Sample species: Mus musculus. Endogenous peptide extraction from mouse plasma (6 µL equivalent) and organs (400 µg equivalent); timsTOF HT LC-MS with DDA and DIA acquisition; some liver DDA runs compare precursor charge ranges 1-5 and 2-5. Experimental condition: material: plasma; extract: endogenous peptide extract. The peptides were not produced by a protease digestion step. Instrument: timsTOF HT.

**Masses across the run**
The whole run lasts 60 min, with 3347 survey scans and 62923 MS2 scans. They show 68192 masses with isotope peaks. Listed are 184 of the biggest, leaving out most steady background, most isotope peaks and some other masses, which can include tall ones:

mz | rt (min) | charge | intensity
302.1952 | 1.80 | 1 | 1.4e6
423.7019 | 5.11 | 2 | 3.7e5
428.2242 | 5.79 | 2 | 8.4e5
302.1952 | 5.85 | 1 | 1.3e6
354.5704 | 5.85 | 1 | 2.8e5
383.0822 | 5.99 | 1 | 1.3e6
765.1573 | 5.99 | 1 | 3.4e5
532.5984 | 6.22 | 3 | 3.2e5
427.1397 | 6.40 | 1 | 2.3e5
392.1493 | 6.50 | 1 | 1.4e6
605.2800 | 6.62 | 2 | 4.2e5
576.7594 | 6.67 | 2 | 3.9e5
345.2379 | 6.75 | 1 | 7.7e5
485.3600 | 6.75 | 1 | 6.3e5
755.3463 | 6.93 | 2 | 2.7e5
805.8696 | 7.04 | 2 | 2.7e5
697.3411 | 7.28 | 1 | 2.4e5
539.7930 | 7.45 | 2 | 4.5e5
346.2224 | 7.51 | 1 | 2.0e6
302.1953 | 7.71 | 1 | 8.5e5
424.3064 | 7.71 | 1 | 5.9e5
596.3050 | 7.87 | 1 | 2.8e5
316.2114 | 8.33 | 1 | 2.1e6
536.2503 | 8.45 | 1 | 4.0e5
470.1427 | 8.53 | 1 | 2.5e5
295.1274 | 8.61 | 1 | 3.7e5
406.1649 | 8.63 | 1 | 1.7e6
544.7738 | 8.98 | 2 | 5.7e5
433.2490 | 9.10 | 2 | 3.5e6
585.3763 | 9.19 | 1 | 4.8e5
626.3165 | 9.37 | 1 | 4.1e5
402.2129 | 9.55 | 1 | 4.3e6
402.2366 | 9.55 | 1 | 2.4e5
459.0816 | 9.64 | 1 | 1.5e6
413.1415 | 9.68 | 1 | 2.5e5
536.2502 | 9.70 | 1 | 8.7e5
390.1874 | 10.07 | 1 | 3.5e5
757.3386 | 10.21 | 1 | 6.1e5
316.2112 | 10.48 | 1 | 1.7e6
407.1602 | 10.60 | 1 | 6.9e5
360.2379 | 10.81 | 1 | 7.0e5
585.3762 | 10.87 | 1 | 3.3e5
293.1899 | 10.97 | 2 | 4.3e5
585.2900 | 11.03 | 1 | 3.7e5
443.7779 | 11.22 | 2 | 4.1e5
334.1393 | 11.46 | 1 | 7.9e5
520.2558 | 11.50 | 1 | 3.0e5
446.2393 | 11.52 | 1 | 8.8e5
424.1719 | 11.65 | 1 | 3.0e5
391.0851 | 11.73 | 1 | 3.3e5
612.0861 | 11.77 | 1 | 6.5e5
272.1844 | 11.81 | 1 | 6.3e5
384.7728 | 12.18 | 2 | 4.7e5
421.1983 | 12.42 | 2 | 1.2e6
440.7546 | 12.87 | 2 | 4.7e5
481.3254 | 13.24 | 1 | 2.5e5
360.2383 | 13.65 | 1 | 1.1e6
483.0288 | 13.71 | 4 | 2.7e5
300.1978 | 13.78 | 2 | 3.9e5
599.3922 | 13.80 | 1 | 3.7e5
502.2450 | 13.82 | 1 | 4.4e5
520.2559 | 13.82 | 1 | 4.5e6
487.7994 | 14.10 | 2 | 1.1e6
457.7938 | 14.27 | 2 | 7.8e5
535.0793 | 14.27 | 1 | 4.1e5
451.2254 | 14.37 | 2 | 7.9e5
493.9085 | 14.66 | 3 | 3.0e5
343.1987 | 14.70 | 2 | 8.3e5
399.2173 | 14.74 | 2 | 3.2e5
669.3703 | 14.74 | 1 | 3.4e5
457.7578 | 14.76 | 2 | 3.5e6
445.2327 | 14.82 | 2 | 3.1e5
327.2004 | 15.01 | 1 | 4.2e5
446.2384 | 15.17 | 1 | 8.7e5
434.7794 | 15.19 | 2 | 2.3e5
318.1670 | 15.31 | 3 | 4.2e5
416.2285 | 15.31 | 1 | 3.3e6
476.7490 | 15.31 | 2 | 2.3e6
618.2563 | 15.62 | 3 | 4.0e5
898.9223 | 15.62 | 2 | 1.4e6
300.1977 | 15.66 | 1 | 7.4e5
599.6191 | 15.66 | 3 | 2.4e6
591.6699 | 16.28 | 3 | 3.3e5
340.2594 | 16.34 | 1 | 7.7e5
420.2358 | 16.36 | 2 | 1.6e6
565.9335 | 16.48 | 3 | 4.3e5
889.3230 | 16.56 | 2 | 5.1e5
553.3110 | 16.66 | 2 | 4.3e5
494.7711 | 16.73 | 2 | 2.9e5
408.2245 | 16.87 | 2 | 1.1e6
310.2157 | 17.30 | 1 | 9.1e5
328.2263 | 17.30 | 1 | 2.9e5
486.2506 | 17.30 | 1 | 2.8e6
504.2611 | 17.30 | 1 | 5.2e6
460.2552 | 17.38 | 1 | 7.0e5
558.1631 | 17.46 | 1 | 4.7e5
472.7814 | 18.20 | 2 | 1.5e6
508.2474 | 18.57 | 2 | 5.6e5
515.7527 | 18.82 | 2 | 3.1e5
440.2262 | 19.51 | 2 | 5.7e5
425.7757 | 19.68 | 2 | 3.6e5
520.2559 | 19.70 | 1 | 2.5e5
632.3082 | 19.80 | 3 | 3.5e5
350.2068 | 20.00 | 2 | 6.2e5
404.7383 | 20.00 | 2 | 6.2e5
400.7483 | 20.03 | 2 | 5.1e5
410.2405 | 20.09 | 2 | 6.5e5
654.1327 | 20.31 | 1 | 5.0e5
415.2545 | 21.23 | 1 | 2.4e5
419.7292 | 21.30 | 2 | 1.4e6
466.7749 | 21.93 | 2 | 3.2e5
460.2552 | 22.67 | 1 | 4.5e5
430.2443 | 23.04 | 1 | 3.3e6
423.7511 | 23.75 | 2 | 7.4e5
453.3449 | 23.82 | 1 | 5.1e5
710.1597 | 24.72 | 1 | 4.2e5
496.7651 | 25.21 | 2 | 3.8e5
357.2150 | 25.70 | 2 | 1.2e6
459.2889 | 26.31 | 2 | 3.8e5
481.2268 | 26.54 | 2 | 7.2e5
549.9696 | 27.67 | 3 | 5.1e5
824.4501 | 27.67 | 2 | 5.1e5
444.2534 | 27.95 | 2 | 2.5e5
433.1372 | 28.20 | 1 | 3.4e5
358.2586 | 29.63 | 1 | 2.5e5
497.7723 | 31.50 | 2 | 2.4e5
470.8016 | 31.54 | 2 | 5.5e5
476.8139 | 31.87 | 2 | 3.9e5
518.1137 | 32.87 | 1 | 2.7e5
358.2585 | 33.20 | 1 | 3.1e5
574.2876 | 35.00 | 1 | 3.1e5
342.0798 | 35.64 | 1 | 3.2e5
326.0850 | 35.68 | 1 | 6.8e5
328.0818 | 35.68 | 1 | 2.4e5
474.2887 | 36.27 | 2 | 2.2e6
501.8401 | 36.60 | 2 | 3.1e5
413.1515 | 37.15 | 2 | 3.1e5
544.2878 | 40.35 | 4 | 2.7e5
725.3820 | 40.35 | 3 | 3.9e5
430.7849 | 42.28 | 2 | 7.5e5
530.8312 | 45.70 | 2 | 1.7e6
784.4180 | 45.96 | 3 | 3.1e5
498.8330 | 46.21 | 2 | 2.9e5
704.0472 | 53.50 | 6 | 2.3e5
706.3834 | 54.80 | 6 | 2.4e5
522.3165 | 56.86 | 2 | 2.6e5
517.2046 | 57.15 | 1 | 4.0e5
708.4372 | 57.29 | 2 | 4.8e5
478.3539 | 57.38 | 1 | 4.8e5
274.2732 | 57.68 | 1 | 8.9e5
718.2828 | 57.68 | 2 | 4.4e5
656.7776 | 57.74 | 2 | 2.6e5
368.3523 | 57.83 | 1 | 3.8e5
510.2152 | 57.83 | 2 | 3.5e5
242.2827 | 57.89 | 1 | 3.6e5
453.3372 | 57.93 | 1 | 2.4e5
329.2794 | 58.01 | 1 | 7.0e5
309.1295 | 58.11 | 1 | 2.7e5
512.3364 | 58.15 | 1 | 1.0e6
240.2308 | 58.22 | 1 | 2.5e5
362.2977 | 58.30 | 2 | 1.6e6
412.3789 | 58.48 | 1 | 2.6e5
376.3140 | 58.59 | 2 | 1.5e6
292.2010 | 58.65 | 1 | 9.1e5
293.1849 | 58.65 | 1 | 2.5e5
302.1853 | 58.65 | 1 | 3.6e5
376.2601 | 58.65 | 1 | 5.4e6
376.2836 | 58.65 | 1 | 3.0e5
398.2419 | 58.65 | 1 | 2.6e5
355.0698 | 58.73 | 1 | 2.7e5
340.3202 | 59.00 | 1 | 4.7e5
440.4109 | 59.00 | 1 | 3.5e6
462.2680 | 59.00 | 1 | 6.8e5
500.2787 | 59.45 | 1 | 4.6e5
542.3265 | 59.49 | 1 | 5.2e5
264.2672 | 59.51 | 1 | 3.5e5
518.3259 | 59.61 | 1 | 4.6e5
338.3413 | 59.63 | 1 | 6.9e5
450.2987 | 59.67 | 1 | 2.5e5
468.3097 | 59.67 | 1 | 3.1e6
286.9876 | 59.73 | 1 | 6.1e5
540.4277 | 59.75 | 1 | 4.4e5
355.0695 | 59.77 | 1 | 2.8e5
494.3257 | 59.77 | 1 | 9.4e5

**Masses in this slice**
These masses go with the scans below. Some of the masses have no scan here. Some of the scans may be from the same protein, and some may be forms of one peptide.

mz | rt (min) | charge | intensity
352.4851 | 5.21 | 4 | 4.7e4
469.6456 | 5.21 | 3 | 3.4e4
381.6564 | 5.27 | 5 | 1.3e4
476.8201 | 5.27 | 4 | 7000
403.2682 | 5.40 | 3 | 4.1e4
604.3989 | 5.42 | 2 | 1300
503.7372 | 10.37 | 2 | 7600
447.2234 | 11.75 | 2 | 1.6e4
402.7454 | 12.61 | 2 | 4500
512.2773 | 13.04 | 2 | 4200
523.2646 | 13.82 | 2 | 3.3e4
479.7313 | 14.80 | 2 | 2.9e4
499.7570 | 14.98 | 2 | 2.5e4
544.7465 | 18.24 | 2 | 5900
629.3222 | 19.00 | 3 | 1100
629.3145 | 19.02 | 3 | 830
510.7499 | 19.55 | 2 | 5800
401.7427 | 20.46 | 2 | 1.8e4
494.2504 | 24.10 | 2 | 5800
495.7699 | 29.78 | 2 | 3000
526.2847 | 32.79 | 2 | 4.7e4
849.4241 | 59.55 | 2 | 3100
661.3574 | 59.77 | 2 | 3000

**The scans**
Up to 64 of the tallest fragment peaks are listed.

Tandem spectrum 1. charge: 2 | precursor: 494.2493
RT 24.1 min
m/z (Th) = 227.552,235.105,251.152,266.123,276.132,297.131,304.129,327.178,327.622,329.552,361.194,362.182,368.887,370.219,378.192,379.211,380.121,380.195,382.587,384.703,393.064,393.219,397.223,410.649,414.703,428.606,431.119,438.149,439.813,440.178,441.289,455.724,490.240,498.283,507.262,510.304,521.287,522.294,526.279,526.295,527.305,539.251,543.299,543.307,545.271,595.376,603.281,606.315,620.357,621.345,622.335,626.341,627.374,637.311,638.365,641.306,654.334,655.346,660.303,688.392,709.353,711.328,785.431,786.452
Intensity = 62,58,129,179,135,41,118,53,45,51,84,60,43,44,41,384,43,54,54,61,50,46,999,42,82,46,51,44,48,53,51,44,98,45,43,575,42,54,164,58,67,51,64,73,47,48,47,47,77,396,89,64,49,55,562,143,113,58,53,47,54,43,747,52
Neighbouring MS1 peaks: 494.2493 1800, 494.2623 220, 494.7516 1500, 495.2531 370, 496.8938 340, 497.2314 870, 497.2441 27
ID: SDFQLHQL, probability 0.85
Protein: Polyunsaturated fatty acid (12S)/(13S)-lipoxygenase, epidermal-type (Alox12e, P55249)
Marked peaks: 397.223 (y3); 785.431 (y6); 510.304 (y4); 638.365 (y5); 379.211 (y3-H2O); 266.123 (int HQ); 526.279 (int FQLH); 251.152 (int LH); 384.703 (y6-NH3(2+)); 380.195 (y3-NH3); 393.219 (y6(2+))

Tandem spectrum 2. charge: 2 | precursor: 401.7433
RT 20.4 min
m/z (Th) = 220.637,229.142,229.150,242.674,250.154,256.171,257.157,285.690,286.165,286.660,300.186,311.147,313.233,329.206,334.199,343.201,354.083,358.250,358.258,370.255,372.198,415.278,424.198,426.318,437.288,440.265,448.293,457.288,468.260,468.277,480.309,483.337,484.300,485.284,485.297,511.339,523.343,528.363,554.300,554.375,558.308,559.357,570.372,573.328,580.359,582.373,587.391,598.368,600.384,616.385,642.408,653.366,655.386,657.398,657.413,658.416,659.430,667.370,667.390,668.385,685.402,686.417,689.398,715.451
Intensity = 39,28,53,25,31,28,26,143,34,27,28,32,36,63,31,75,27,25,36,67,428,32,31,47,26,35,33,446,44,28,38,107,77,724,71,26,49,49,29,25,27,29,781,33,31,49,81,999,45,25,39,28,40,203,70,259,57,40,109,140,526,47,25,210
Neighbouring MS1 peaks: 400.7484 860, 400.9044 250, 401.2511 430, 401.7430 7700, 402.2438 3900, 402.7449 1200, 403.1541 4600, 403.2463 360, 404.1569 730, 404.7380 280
ID: SGARLISV, probability 0.98
Protein: Actin-related protein 2/3 complex subunit 1A (Arpc1a, Q9R0Q6)
Marked peaks: 598.368 (b6); 570.372 (y5-NH3); 485.284 (b5); 685.402 (b7); 457.288 (a5); 372.198 (b4); 658.416 (y6); 715.451 (y7); 668.385 (b7-NH3); 667.390 (b7-H2O); 587.391 (y5); 343.201 (b7(2+)); 468.260 (b5-NH3); 334.199 (b7-H2O(2+)); 580.359 (b6-H2O)

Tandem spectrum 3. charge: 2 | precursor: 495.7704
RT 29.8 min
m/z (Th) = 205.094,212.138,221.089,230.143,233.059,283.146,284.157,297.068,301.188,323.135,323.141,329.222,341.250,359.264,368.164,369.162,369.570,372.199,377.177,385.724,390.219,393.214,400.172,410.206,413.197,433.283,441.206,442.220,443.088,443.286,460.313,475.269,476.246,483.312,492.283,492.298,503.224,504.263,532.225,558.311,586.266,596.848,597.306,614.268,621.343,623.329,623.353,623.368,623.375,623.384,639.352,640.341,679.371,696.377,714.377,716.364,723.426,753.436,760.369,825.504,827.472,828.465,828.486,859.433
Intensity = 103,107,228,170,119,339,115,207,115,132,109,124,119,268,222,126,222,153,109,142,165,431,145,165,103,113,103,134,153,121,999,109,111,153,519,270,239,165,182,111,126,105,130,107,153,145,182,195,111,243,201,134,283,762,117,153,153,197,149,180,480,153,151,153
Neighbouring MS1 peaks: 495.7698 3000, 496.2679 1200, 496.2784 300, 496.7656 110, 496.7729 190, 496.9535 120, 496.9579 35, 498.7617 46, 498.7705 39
ID: YGFYTKVL, probability 0.99
Protein: Complement C1r-A subcomponent (C1ra, Q8CG16) (or a close relative)
Marked peaks: 460.313 (y4); 492.283 (int YTKV); 827.472 (y7); 393.214 (int YTK); 359.264 (y3); 221.089 (b2); 368.164 (b3); 859.433 (b7); 760.369 (b6); 385.724 (y6(2+)); 443.286 (y4-NH3); 623.375 (y5); 614.268 (b5-H2O)

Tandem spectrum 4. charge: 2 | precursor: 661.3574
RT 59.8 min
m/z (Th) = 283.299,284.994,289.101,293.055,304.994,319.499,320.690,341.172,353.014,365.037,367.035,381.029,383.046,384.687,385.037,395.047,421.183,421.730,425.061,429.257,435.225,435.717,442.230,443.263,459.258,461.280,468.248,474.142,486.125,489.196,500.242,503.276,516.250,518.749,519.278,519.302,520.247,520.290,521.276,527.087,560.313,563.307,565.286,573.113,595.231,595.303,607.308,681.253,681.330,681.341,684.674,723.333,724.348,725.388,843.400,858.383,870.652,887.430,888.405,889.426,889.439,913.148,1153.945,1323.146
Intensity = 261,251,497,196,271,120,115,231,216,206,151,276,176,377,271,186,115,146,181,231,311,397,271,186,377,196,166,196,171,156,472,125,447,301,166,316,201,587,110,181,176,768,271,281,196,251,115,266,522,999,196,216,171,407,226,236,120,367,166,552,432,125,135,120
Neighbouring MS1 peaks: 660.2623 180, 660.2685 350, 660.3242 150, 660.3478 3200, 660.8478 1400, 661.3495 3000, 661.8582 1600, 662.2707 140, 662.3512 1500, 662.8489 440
ID: no peptide assigned

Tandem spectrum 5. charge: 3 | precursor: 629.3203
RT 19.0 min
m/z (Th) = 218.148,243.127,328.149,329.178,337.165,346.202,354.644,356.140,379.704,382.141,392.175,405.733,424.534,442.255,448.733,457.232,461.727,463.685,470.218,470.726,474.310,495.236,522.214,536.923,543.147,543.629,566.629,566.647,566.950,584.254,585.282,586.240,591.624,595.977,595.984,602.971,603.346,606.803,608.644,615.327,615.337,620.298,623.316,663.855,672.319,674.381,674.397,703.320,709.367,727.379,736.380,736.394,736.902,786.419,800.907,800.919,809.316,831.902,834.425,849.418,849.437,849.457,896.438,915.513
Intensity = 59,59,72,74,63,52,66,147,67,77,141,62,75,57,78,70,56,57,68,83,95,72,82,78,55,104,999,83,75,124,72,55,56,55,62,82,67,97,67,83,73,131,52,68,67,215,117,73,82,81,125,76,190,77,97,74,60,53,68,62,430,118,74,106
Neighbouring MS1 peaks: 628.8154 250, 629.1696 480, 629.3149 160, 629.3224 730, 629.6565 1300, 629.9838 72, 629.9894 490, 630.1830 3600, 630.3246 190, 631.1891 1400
ID: TSPEEIDAQLQAEKQKA, probability 0.99
Protein: 28 kDa heat- and acid-stable phosphoprotein (Pdap1, Q3UHX2)
Marked peaks: 566.629 (y15(3+)); 849.437 (y15(2+)); 674.381 (y6); 584.254 (int PEEID); 915.513 (y8); 606.803 (y11-NH3(2+)); 800.907 (y14(2+)); 474.310 (y4); 615.327 (y11(2+)); 727.379 (y13-H2O(2+)); 736.394 (y13(2+)); 329.178 (y3-NH3); 603.346 (y5); 218.148 (y2); 346.202 (y3); 623.316 (prec-H2O(3+))

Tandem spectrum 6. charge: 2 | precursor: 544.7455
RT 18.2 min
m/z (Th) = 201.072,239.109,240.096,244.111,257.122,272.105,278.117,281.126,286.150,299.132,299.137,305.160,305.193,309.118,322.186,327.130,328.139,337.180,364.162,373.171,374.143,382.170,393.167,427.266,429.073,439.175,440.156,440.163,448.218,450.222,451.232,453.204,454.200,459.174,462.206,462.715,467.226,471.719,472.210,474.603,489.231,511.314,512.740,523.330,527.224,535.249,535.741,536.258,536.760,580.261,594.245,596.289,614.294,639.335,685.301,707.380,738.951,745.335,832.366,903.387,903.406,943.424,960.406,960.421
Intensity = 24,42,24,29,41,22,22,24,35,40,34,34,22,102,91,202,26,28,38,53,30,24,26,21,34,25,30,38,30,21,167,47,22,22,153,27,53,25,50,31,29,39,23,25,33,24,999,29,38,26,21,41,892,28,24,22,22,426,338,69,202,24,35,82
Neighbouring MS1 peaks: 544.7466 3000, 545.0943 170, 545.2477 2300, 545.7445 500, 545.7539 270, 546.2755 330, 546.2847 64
ID: QGASMYERF, probability 0.99
Protein: GPI-anchor transamidase (Pigk, Q9CXY9)
Marked peaks: 535.741 (prec-H2O(2+)); 614.294 (y4); 745.335 (y5); 832.366 (y6); 327.130 (b4-NH3); 903.406 (y7); 451.232 (y3); 462.206 (b8(2+)); 322.186 (y2); 960.421 (y8); 373.171 (y5(2+)); 453.204 (b8-H2O(2+)); 596.289 (y4-H2O); 257.122 (b3); 364.162 (y5-H2O(2+)); 286.150 (int ER); 305.160 (y2-NH3); 299.137 (y4-NH3(2+)); 240.096 (b3-NH3)

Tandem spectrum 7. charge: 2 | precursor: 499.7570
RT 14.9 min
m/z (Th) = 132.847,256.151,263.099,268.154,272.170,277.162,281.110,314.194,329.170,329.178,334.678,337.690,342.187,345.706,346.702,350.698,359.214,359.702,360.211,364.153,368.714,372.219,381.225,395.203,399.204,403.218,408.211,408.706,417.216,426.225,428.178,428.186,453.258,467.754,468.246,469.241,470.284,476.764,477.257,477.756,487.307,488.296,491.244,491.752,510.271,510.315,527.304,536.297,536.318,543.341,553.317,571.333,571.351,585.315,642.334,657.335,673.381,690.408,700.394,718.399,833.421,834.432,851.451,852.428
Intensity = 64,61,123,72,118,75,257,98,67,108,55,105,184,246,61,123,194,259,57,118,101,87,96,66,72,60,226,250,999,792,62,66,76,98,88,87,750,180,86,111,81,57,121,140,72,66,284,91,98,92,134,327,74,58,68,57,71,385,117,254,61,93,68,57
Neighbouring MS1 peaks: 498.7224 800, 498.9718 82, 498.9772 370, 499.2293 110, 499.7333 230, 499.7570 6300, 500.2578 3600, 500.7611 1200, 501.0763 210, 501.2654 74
ID: RGQKTFDF, probability 0.98
Protein: 5'-nucleotidase domain-containing protein 1 (Nt5dc1, Q8C5P5)
Marked peaks: 417.216 (b7(2+)); 470.284 (b4); 690.408 (a6); 571.333 (b5); 359.702 (b6(2+)); 281.110 (y2); 718.399 (b6); 408.706 (b7-NH3(2+)); 408.211 (b7-H2O(2+)); 342.187 (b3); 553.317 (b5-H2O); 263.099 (y2-H2O); 350.698 (b6-H2O(2+)); 491.244 (prec-NH3(2+)); 364.153 (int TFD); 700.394 (b6-H2O); 314.194 (a3); 453.258 (b4-NH3); 277.162 (b5-H2O(2+)); 329.170 (y5(2+)); 428.178 (y3); 833.421 (b7); 657.335 (y5)

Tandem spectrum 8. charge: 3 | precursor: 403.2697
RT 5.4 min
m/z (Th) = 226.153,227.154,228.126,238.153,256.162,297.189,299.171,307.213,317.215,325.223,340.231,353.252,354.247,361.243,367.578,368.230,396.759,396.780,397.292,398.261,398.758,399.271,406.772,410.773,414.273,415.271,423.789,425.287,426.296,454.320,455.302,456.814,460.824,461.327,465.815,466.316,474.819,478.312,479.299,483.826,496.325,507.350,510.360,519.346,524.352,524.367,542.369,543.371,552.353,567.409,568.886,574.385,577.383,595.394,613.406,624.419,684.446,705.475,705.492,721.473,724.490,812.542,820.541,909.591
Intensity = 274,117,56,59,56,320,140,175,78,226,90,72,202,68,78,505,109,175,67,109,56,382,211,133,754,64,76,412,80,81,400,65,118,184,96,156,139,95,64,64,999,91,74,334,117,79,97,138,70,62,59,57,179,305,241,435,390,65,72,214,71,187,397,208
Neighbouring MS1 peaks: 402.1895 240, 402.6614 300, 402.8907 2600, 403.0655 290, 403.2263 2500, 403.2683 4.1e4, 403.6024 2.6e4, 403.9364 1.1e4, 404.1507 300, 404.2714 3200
ID: AVKPKAAKPKVA, probability 0.99
Protein: Histone H1.2 (H1-2, P15864)
Marked peaks: 496.325 (int PKAAK); 414.273 (y4); 368.230 (int PKAA); 425.287 (int KPKA); 455.302 (y9(2+)); 684.446 (y7); 399.271 (int KAAK); 519.346 (y10(2+)); 595.394 (b6); 613.406 (y6); 325.223 (int VKP); 406.772 (y8(2+)); 909.591 (y9); 812.542 (y8); 577.383 (b6-H2O); 524.352 (b5); 398.261 (y8-NH3(2+)); 542.369 (y5); 317.215 (y3); 568.886 (y11(2+))

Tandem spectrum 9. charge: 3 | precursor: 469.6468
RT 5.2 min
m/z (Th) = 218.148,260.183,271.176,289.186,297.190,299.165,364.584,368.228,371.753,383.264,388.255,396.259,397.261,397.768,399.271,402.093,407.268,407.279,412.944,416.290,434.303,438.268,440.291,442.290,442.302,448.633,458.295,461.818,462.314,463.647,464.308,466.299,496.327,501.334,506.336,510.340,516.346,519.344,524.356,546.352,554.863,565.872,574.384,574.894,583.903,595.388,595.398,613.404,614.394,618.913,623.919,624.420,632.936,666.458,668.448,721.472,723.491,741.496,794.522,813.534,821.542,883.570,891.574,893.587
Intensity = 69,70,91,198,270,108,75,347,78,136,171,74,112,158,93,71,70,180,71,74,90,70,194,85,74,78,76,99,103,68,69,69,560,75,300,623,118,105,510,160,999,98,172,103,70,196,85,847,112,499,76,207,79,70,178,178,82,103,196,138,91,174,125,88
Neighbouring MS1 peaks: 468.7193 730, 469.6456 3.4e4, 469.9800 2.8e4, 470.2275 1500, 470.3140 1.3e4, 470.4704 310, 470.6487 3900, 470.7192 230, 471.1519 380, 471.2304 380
Compared with scan 8, the neutral mass is about 199.13 Da heavier. The peaks in common include that scan's b5 and b6. Shifted by that mass, divided by the ion's charge: that scan's y3 to 516.346 (y5 here), y4 to 613.404 (y6 here), y5 to 741.496 (y7 here), y7 to 883.570 (y9 here), y8(2+) to 506.336 (y10(2+) here).
ID: AVKPKAAKPKVAKA, probability 0.99
Protein: Histone H1.2 (H1-2, P15864)
Marked peaks: 554.863 (y11(2+)); 613.404 (y6); 510.340 (b10(2+)); 524.356 (b5); 618.913 (y12(2+)); 368.228 (int PKAA); 506.336 (y10(2+)); 297.190 (int PKA); 289.186 (y3); 595.388 (b6); 794.522 (b8); 668.448 (y13(2+)); 883.570 (y9); 388.255 (y4); 546.352 (y11-NH3(2+)); 397.768 (b8(2+)); 891.574 (b9); 516.346 (y5); 741.496 (y7); 399.271 (int KAAK); 271.176 (y3-H2O); 442.290 (y9(2+)); 501.334 (b10-H2O(2+)); 396.259 (b4); 412.944 (y12(3+)); 218.148 (y2); 463.647 (prec-H2O(3+))

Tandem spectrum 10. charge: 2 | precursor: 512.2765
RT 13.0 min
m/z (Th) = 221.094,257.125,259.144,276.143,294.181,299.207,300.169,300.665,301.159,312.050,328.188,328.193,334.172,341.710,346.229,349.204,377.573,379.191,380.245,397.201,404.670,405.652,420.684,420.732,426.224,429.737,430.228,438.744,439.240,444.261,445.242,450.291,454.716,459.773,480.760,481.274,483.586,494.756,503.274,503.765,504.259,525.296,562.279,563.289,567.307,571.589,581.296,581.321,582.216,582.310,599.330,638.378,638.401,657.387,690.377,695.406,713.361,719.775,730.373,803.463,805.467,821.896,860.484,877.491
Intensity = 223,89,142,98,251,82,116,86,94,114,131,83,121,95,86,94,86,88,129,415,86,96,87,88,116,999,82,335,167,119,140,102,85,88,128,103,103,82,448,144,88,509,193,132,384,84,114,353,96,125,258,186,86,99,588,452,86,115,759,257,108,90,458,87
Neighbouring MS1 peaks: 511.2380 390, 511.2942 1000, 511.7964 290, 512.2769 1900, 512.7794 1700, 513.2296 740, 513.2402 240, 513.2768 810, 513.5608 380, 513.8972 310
ID: YGIKHMKF, probability 0.99
Protein: GPI-anchor transamidase (Pigk, Q9CXY9)
Marked peaks: 429.737 (b7(2+)); 730.373 (b6); 690.377 (y5); 525.296 (int KHMK); 860.484 (y7); 503.274 (prec-H2O(2+)); 397.201 (int KHM); 581.321 (b5-H2O); 599.330 (b5); 803.463 (y6); 294.181 (y2); 221.094 (b2); 562.279 (y4); 503.765 (prec-NH3(2+)); 445.242 (b4-NH3); 582.310 (b5-NH3); 334.172 (b3); 444.261 (b4-H2O); 300.169 (b5(2+)); 420.732 (b7-H2O(2+)); 299.207 (int GIK)

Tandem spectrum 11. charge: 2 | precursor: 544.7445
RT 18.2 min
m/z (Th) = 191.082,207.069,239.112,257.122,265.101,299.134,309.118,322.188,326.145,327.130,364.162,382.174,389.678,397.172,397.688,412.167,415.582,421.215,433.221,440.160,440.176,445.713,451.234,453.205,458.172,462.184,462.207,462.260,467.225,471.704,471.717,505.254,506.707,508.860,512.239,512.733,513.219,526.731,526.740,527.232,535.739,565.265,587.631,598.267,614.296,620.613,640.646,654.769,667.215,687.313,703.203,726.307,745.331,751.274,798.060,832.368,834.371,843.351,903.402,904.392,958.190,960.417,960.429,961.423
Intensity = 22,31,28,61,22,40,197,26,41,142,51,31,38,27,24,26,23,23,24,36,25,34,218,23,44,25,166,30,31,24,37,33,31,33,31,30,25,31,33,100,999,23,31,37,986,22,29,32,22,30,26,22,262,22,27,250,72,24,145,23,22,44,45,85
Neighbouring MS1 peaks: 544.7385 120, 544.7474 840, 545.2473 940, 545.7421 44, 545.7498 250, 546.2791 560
Same precursor as scan 6 and at about the same time. Shared peaks include that scan's b8(2+), y2, y3, y4, y5, y6, y7 and y8.
ID: QGASMYERF, probability 0.99
Protein: GPI-anchor transamidase (Pigk, Q9CXY9)
Marked peaks: 535.739 (prec-H2O(2+)); 614.296 (y4); 745.331 (y5); 832.368 (y6); 451.234 (y3); 462.207 (b8(2+)); 903.402 (y7); 327.130 (b4-NH3); 257.122 (b3); 364.162 (y5-H2O(2+)); 960.429 (y8); 458.172 (b5-NH3); 326.145 (b4-H2O); 299.134 (y4-NH3(2+)); 471.717 (y8-H2O(2+)); 239.112 (b3-H2O); 322.188 (y2); 433.221 (y3-H2O); 453.205 (b8-H2O(2+))

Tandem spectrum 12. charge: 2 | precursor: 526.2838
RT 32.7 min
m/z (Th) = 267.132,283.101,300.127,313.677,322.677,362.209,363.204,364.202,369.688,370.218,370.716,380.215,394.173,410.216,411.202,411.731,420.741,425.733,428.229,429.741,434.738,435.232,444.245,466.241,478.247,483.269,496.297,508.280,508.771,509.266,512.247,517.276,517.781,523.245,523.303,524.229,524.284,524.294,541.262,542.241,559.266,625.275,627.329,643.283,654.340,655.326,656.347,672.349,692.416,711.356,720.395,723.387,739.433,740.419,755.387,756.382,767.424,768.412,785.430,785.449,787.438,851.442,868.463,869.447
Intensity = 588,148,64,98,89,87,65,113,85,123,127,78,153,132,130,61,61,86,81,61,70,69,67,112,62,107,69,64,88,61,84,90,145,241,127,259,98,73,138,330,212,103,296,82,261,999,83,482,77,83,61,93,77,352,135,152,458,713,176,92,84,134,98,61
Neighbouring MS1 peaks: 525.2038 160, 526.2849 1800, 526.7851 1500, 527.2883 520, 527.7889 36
ID: QGNKMLLTF, probability 0.99
Protein: Complement C1r-A subcomponent (C1ra, Q8CG16) (or a close relative)
Marked peaks: 655.326 (b6-NH3); 768.412 (b7-NH3); 267.132 (y2); 672.349 (b6); 767.424 (b7-H2O); 542.241 (b5-NH3); 654.340 (b6-H2O); 559.266 (b5); 785.430 (b7); 283.101 (b3-NH3); 541.262 (b5-H2O); 410.216 (b4-H2O); 411.202 (b4-NH3); 868.463 (b8-H2O); 517.276 (prec-H2O(2+)); 362.209 (y3-H2O); 428.229 (b4); 380.215 (y3); 434.738 (b8-H2O(2+)); 435.232 (b8-NH3(2+)); 300.127 (b3); 869.447 (b8-NH3)

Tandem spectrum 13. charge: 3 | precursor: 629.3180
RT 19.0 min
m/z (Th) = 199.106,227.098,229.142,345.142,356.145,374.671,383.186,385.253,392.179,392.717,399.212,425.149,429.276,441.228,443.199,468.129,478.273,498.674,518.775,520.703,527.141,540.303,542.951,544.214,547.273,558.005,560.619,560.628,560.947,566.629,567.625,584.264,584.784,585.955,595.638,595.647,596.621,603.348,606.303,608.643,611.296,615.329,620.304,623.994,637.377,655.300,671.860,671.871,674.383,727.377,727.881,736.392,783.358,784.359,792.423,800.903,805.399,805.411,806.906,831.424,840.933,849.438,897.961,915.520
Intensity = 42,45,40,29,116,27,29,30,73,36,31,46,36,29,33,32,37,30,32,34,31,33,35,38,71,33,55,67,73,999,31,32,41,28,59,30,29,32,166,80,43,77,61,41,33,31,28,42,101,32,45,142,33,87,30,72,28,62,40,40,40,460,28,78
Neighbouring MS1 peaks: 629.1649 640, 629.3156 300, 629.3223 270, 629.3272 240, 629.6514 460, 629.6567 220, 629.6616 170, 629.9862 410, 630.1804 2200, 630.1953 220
The same precursor as scan 5 and at about the same time. Shared peaks include that scan's y5, y6, y8, y11(2+), y13(2+), y15(2+) and y15(3+).
ID: TSPEEIDAQLQAEKQKA, probability 0.90
Protein: 28 kDa heat- and acid-stable phosphoprotein (Pdap1, Q3UHX2)
Marked peaks: 566.629 (y15(3+)); 849.438 (y15(2+)); 736.392 (y13(2+)); 356.145 (int PEE); 674.383 (y6); 915.520 (y8); 615.329 (y11(2+)); 595.638 (y16(3+)); 727.881 (y13-NH3(2+)); 671.871 (y12(2+)); 229.142 (y4-NH3(2+)); 840.933 (y15-NH3(2+)); 392.717 (y7-H2O(2+)); 603.348 (y5)

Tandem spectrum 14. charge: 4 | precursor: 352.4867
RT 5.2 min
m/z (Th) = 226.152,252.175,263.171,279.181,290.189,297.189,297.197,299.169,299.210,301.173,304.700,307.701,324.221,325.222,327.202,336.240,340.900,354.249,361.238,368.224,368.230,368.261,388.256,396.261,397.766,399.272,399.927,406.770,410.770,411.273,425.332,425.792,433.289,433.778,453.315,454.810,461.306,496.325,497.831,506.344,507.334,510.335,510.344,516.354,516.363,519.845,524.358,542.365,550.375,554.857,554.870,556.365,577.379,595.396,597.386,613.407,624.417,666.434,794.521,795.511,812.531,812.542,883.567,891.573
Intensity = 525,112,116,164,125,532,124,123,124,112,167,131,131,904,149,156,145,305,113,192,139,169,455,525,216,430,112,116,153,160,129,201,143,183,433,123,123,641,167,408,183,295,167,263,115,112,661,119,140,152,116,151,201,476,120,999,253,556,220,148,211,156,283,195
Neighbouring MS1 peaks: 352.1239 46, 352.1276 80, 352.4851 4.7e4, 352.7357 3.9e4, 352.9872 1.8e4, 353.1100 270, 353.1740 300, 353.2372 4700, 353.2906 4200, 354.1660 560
Same neutral mass as scan 9, at another charge and at about the same time. Shared peaks include that scan's b9, b10(2+), y4, y5, y6, y9, y10(2+) and y11(2+).
ID: AVKPKAAKPKVAKA, probability 0.99
Protein: Histone H1.2 (H1-2, P15864)
Marked peaks: 613.407 (y6); 325.222 (int VKP); 524.358 (b5); 496.325 (int PKAAK); 666.434 (b7); 396.261 (b4); 595.396 (b6); 388.256 (y4); 399.272 (int KAAK); 506.344 (y10(2+)); 354.249 (int KPK); 883.567 (y9); 516.354 (y5); 794.521 (b8); 397.766 (b8(2+)); 812.531 (y8); 577.379 (b6-H2O); 891.573 (b9); 433.778 (y9-NH3(2+)); 507.334 (b5-NH3); 497.831 (y10-NH3(2+)); 510.344 (b10(2+)); 554.857 (y11(2+)); 795.511 (y8-NH3); 368.230 (int PKAA); 299.210 (b3); 406.770 (y8(2+))

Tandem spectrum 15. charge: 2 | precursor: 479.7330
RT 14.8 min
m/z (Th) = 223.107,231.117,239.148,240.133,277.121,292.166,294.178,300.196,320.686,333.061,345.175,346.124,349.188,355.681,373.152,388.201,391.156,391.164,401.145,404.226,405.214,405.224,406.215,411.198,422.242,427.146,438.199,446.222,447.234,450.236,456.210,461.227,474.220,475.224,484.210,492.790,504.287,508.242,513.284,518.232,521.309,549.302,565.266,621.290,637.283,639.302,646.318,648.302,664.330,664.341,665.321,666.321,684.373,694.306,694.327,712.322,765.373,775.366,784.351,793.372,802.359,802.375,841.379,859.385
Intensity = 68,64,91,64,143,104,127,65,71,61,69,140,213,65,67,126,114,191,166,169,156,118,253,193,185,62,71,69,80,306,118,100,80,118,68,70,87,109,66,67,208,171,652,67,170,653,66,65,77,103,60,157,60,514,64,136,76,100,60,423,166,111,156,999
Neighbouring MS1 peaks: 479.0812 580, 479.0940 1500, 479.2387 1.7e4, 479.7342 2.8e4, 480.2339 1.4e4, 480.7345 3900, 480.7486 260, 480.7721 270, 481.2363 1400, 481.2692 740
ID: VGYKTDEF, probability 0.99
Protein: Non-selective voltage-gated ion channel VDAC1 (Vdac1, Q60932)
Marked peaks: 859.385 (y7); 639.302 (y5); 793.372 (b7); 450.236 (int GYKT); 349.188 (int GYK); 521.309 (a5); 549.302 (b5); 802.359 (y6); 841.379 (y7-H2O); 277.121 (y2-H2O); 346.124 (int TDE); 508.242 (int YKTD); 292.166 (a3); 775.366 (b7-H2O); 474.220 (int KTDE); 664.330 (b6); 765.373 (a7); 345.175 (int KTD); 621.290 (y5-H2O); 646.318 (b6-H2O); 784.351 (y6-H2O)

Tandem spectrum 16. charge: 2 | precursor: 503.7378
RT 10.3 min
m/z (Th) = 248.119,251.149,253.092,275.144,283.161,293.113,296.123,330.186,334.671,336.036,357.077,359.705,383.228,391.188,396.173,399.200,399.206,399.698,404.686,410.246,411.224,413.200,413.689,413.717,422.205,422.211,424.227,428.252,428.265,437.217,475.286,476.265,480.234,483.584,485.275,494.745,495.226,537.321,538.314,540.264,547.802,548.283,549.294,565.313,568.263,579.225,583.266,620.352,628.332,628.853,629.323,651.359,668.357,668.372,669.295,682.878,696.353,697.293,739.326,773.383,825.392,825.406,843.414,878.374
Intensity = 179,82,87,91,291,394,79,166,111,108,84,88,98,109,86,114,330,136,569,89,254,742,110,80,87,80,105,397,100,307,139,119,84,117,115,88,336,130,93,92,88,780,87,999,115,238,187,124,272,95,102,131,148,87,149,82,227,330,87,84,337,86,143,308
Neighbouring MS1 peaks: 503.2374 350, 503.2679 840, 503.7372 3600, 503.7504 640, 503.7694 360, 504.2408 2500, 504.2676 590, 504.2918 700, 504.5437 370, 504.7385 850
ID: KGIEHMEY, probability 0.98
Protein: Cytochrome P450, family 2, subfamily c, polypeptide 67 (Cyp2c67, Q569X9)
Marked peaks: 565.313 (b5); 548.283 (b5-NH3); 413.200 (b7(2+)); 404.686 (b7-NH3(2+)); 428.252 (b4); 293.113 (y2-H2O); 825.392 (b7); 495.226 (prec-NH3(2+)); 878.374 (y7); 437.217 (int GIEH); 283.161 (b5(2+)); 411.224 (b4-NH3); 579.225 (y4); 696.353 (b6); 668.357 (a6); 410.246 (b4-H2O)

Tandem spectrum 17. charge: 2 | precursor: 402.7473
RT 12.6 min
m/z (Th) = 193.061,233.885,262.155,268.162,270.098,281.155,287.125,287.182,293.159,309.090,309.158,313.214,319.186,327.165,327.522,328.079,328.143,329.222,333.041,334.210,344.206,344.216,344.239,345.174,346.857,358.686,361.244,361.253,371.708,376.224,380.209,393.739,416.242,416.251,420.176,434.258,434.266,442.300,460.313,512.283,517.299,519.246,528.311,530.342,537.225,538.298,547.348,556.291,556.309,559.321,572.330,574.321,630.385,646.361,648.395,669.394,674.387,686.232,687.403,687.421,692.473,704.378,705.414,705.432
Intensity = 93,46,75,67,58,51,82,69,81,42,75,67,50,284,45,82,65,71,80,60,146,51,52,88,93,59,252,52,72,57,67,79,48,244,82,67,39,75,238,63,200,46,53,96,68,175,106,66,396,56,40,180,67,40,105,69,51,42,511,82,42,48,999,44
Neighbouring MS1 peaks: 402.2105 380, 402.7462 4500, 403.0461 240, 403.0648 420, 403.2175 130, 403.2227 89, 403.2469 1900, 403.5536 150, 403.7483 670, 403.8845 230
ID: VGTSVKTL, probability 0.99
Protein: F-box/LRR-repeat protein 5 (Fbxl5, Q8C2S5)
Marked peaks: 705.414 (y7); 687.403 (y7-H2O); 327.165 (b4-H2O); 361.244 (y3); 416.251 (int TSVK); 460.313 (y4); 344.206 (y7-H2O(2+)); 547.348 (y5); 648.395 (y6); 345.174 (b4); 393.739 (prec-H2O(2+)); 442.300 (y4-H2O); 630.385 (y6-H2O); 344.216 (y3-NH3); 572.330 (b6)

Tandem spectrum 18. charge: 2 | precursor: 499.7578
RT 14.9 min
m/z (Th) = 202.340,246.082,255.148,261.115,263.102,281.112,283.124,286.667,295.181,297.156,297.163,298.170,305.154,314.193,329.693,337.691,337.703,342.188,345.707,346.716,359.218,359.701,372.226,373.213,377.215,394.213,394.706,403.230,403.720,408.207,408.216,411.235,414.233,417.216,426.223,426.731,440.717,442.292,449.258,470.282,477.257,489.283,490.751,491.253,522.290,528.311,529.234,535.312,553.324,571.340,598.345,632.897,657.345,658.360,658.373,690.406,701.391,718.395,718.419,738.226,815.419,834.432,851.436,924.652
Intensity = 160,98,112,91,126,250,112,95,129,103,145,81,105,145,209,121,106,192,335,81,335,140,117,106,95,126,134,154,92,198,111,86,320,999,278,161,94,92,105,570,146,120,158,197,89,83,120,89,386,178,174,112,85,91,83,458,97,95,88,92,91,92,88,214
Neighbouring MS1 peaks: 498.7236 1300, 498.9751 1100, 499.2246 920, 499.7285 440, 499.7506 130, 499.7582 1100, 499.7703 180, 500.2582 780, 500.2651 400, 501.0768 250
The same precursor as scan 7 and at about the same time. Recurring here: that scan's b3, b4, b5, b6, b6(2+), b7(2+) and y2.
ID: RGQKTFDF, probability 0.98
Protein: 5'-nucleotidase domain-containing protein 1 (Nt5dc1, Q8C5P5)
Marked peaks: 417.216 (b7(2+)); 470.282 (b4); 690.406 (a6); 553.324 (b5-H2O); 281.112 (y2); 342.188 (b3); 571.340 (b5); 490.751 (prec-H2O(2+)); 314.193 (a3); 359.701 (b6(2+)); 263.102 (y2-H2O); 529.234 (y4); 408.216 (b7-H2O(2+)); 377.215 (int KTF); 718.395 (b6); 815.419 (b7-H2O)

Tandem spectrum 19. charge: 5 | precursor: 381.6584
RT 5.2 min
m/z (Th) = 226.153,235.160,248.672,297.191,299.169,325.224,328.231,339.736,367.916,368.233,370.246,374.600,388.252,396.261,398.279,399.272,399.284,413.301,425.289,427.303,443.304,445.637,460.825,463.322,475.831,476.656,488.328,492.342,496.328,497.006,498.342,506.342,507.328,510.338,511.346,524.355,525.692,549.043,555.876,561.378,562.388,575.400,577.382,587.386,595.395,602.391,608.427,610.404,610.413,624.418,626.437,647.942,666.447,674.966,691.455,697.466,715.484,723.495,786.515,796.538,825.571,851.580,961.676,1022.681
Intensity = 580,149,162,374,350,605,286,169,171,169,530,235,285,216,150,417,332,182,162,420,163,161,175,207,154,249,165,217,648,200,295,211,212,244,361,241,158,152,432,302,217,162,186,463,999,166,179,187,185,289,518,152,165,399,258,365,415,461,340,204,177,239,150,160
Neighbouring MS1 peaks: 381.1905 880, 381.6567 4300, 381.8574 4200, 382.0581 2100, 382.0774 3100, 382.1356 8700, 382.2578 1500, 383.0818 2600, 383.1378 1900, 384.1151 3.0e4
Against scan 9, this peptide measures about 497.34 Da heavier. Recurring here: that scan's b4, b5, b6 and b10(2+). Moved by the same mass: that scan's y2 to 715.484 (y7 here), y3 to 786.515 (y8 here).
ID: AVKPKAAKPKVAKAKKVAA, probability 0.99
Protein: Histone H1.2 (H1-2, P15864)
Marked peaks: 595.395 (b6); 496.328 (int PKAAK); 325.224 (int VKP); 370.246 (y4-H2O); 587.386 (y6); 555.876 (y11(2+)); 427.303 (int KVAK); 399.272 (int KAAK); 715.484 (y7); 297.191 (int PKA); 786.515 (y8); 388.252 (y4); 510.338 (b10(2+)); 524.355 (b5); 396.261 (b4); 507.328 (b5-NH3); 506.342 (b15(3+)); 577.382 (b6-H2O); 368.233 (int PKAA); 443.304 (y9(2+)); 425.289 (int KPKA); 549.043 (b16(3+))

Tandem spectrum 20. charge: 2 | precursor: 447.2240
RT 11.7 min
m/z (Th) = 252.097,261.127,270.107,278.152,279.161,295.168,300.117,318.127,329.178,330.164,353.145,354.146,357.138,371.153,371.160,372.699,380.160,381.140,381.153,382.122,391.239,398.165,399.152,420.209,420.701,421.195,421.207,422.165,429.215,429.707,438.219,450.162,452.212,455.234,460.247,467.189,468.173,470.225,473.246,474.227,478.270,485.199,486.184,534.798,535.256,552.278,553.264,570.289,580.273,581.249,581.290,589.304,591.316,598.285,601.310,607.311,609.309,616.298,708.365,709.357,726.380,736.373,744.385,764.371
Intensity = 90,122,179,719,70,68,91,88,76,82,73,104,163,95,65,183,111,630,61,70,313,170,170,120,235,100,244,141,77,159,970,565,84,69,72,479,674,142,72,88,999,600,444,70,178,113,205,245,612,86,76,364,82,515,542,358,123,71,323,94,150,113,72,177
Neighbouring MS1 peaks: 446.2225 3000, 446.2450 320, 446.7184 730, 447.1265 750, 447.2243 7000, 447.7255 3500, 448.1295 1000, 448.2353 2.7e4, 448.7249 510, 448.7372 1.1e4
ID: QGTESIKM, probability 0.99
Protein: Poly(U)-binding-splicing factor PUF60 (Puf60, Q3UEB3)
Marked peaks: 478.270 (y4); 438.219 (prec-H2O(2+)); 278.152 (y2); 485.199 (b5-H2O); 598.285 (b6-H2O); 486.184 (b5-NH3); 589.304 (y5-H2O); 607.311 (y5); 708.365 (y6); 391.239 (y3); 372.699 (b7(2+)); 270.107 (b3-NH3); 398.165 (b4-H2O); 399.152 (b4-NH3); 726.380 (b7-H2O); 261.127 (y2-NH3); 300.117 (int TES-H2O); 318.127 (int TES); 330.164 (int ESI); 744.385 (b7); 616.298 (b6)

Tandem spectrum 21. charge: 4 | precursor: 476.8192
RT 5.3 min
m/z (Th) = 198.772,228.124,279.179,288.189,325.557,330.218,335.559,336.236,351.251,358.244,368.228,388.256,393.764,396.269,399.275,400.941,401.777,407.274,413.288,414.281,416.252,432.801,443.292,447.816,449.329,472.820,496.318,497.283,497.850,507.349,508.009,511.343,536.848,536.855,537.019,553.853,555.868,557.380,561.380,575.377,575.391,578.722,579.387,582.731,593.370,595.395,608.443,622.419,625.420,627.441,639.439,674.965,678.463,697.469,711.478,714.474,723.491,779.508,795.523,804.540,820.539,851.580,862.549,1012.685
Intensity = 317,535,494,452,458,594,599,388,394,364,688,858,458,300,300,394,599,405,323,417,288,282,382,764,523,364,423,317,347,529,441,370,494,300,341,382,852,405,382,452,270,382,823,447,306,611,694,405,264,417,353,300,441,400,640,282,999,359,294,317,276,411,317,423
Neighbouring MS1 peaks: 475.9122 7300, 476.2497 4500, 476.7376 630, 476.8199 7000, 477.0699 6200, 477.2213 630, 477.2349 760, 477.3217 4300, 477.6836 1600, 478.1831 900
Same neutral mass as scan 19, at another charge and at about the same time. The peaks in common include scan 19's b6, y4, y9(2+) and y11(2+).
ID: AVKPKAAKPKVAKAKKVAA, probability 0.90
Protein: Histone H1.2 (H1-2, P15864)
Marked peaks: 388.256 (y4); 555.868 (y11(2+)); 595.395 (b6); 507.349 (y10(2+)); 393.764 (y8(2+)); 443.292 (y9(2+)); 578.722 (y17(3+)); 358.244 (y7(2+))

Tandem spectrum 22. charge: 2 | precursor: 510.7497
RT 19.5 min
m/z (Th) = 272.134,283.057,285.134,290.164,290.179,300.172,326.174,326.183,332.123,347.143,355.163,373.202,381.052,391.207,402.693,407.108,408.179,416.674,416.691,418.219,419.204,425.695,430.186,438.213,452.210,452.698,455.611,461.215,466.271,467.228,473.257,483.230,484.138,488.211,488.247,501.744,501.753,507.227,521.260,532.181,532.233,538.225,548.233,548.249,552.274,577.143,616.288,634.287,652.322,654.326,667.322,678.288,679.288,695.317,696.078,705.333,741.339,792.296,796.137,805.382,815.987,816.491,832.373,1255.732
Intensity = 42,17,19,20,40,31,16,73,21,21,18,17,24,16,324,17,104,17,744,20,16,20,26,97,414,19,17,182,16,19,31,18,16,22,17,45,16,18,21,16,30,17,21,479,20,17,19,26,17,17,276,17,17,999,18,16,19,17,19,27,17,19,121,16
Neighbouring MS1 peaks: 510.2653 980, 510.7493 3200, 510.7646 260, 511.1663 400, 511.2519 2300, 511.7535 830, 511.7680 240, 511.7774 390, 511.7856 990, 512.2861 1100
ID: RDFEFHAV, probability 0.99
Protein: Hormonally up-regulated neu tumor-associated kinase (Hunk, O88866)
Marked peaks: 695.317 (b5); 416.691 (b6(2+)); 548.249 (b4); 452.210 (b7(2+)); 667.322 (a5); 832.373 (b6); 408.179 (b6-NH3(2+)); 326.183 (y3); 501.744 (prec-H2O(2+)); 272.134 (b2); 473.257 (y4); 285.134 (int FH); 678.288 (b5-NH3); 391.207 (a3); 419.204 (b3)

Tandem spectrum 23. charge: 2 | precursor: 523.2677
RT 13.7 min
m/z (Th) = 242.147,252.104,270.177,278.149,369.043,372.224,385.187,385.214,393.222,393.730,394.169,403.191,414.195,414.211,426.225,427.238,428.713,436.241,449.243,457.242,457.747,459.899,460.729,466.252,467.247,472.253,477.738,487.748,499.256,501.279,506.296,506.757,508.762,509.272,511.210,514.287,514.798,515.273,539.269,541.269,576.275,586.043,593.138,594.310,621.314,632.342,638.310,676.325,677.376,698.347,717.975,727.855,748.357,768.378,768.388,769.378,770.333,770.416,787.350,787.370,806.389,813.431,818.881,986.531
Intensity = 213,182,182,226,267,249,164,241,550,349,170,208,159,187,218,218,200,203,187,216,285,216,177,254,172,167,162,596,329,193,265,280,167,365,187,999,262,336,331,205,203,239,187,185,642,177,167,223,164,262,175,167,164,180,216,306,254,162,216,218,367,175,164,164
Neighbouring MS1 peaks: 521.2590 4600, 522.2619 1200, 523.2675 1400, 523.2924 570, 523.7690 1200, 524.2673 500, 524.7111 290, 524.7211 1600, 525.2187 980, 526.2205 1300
ID: AGIQHNFKM, probability 0.99
Protein: 5'-nucleotidase domain-containing protein 1 (Nt5dc1, Q8C5P5)
Marked peaks: 621.314 (b6); 487.748 (y8(2+)); 539.269 (y4); 278.149 (y2); 676.325 (y5); 787.350 (y6-NH3); 242.147 (b3); 768.378 (b7)

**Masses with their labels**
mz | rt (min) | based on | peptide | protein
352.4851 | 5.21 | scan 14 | AVKPKAAKPKVAKA | H1-2
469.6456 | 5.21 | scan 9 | AVKPKAAKPKVAKA | H1-2
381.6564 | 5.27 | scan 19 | AVKPKAAKPKVAKAKKVAA | H1-2
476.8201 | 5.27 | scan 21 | AVKPKAAKPKVAKAKKVAA | H1-2
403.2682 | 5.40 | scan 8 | AVKPKAAKPKVA | H1-2
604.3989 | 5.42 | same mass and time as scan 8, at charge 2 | AVKPKAAKPKVA | H1-2
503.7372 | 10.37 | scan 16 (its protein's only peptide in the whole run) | KGIEHMEY | Cyp2c67 (rests on one peptide)
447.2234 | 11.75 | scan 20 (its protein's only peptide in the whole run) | QGTESIKM | Puf60 (rests on one peptide)
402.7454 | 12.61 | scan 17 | VGTSVKTL | Fbxl5
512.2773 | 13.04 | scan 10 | YGIKHMKF | Pigk
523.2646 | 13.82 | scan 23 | AGIQHNFKM | Nt5dc1
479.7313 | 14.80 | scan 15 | VGYKTDEF | Vdac1
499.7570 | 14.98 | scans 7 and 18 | RGQKTFDF | Nt5dc1
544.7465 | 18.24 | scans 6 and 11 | QGASMYERF | Pigk
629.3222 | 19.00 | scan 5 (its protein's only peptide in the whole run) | TSPEEIDAQLQAEKQKA | Pdap1 (rests on one peptide)
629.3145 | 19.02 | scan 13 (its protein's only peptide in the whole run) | TSPEEIDAQLQAEKQKA | Pdap1 (rests on one peptide)
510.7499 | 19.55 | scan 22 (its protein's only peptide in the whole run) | RDFEFHAV | Hunk (rests on one peptide)
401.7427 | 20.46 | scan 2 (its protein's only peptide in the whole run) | SGARLISV | Arpc1a (rests on one peptide)
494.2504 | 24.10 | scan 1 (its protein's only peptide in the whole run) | SDFQLHQL | Alox12e (rests on one peptide)
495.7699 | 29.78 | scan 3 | YGFYTKVL | C1ra (or a close relative)
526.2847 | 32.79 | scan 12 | QGNKMLLTF | C1ra (or a close relative)
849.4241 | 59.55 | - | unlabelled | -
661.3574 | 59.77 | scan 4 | unlabelled | -

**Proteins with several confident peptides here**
- Scans 3 and 12: 2 peptides of Complement C1r-A subcomponent (C1ra, Q8CG16). These scans cover residues 107-115 and 686-693 of its 707 residues. Each could also come from a close relative.
- Scans 6, 10 and 11: 2 peptides of GPI-anchor transamidase (Pigk, Q9CXY9). These scans cover residues 207-215 and 386-393 of its 395 residues.
- Scans 7, 18 and 23: 2 peptides of 5'-nucleotidase domain-containing protein 1 (Nt5dc1, Q8C5P5). These scans cover residues 161-168 and 174-182 of its 467 residues.
- Scans 8, 9, 14, 19 and 21: 3 peptides of Histone H1.2 (H1-2, P15864). These scans cover residues 191-209 of its 212 residues.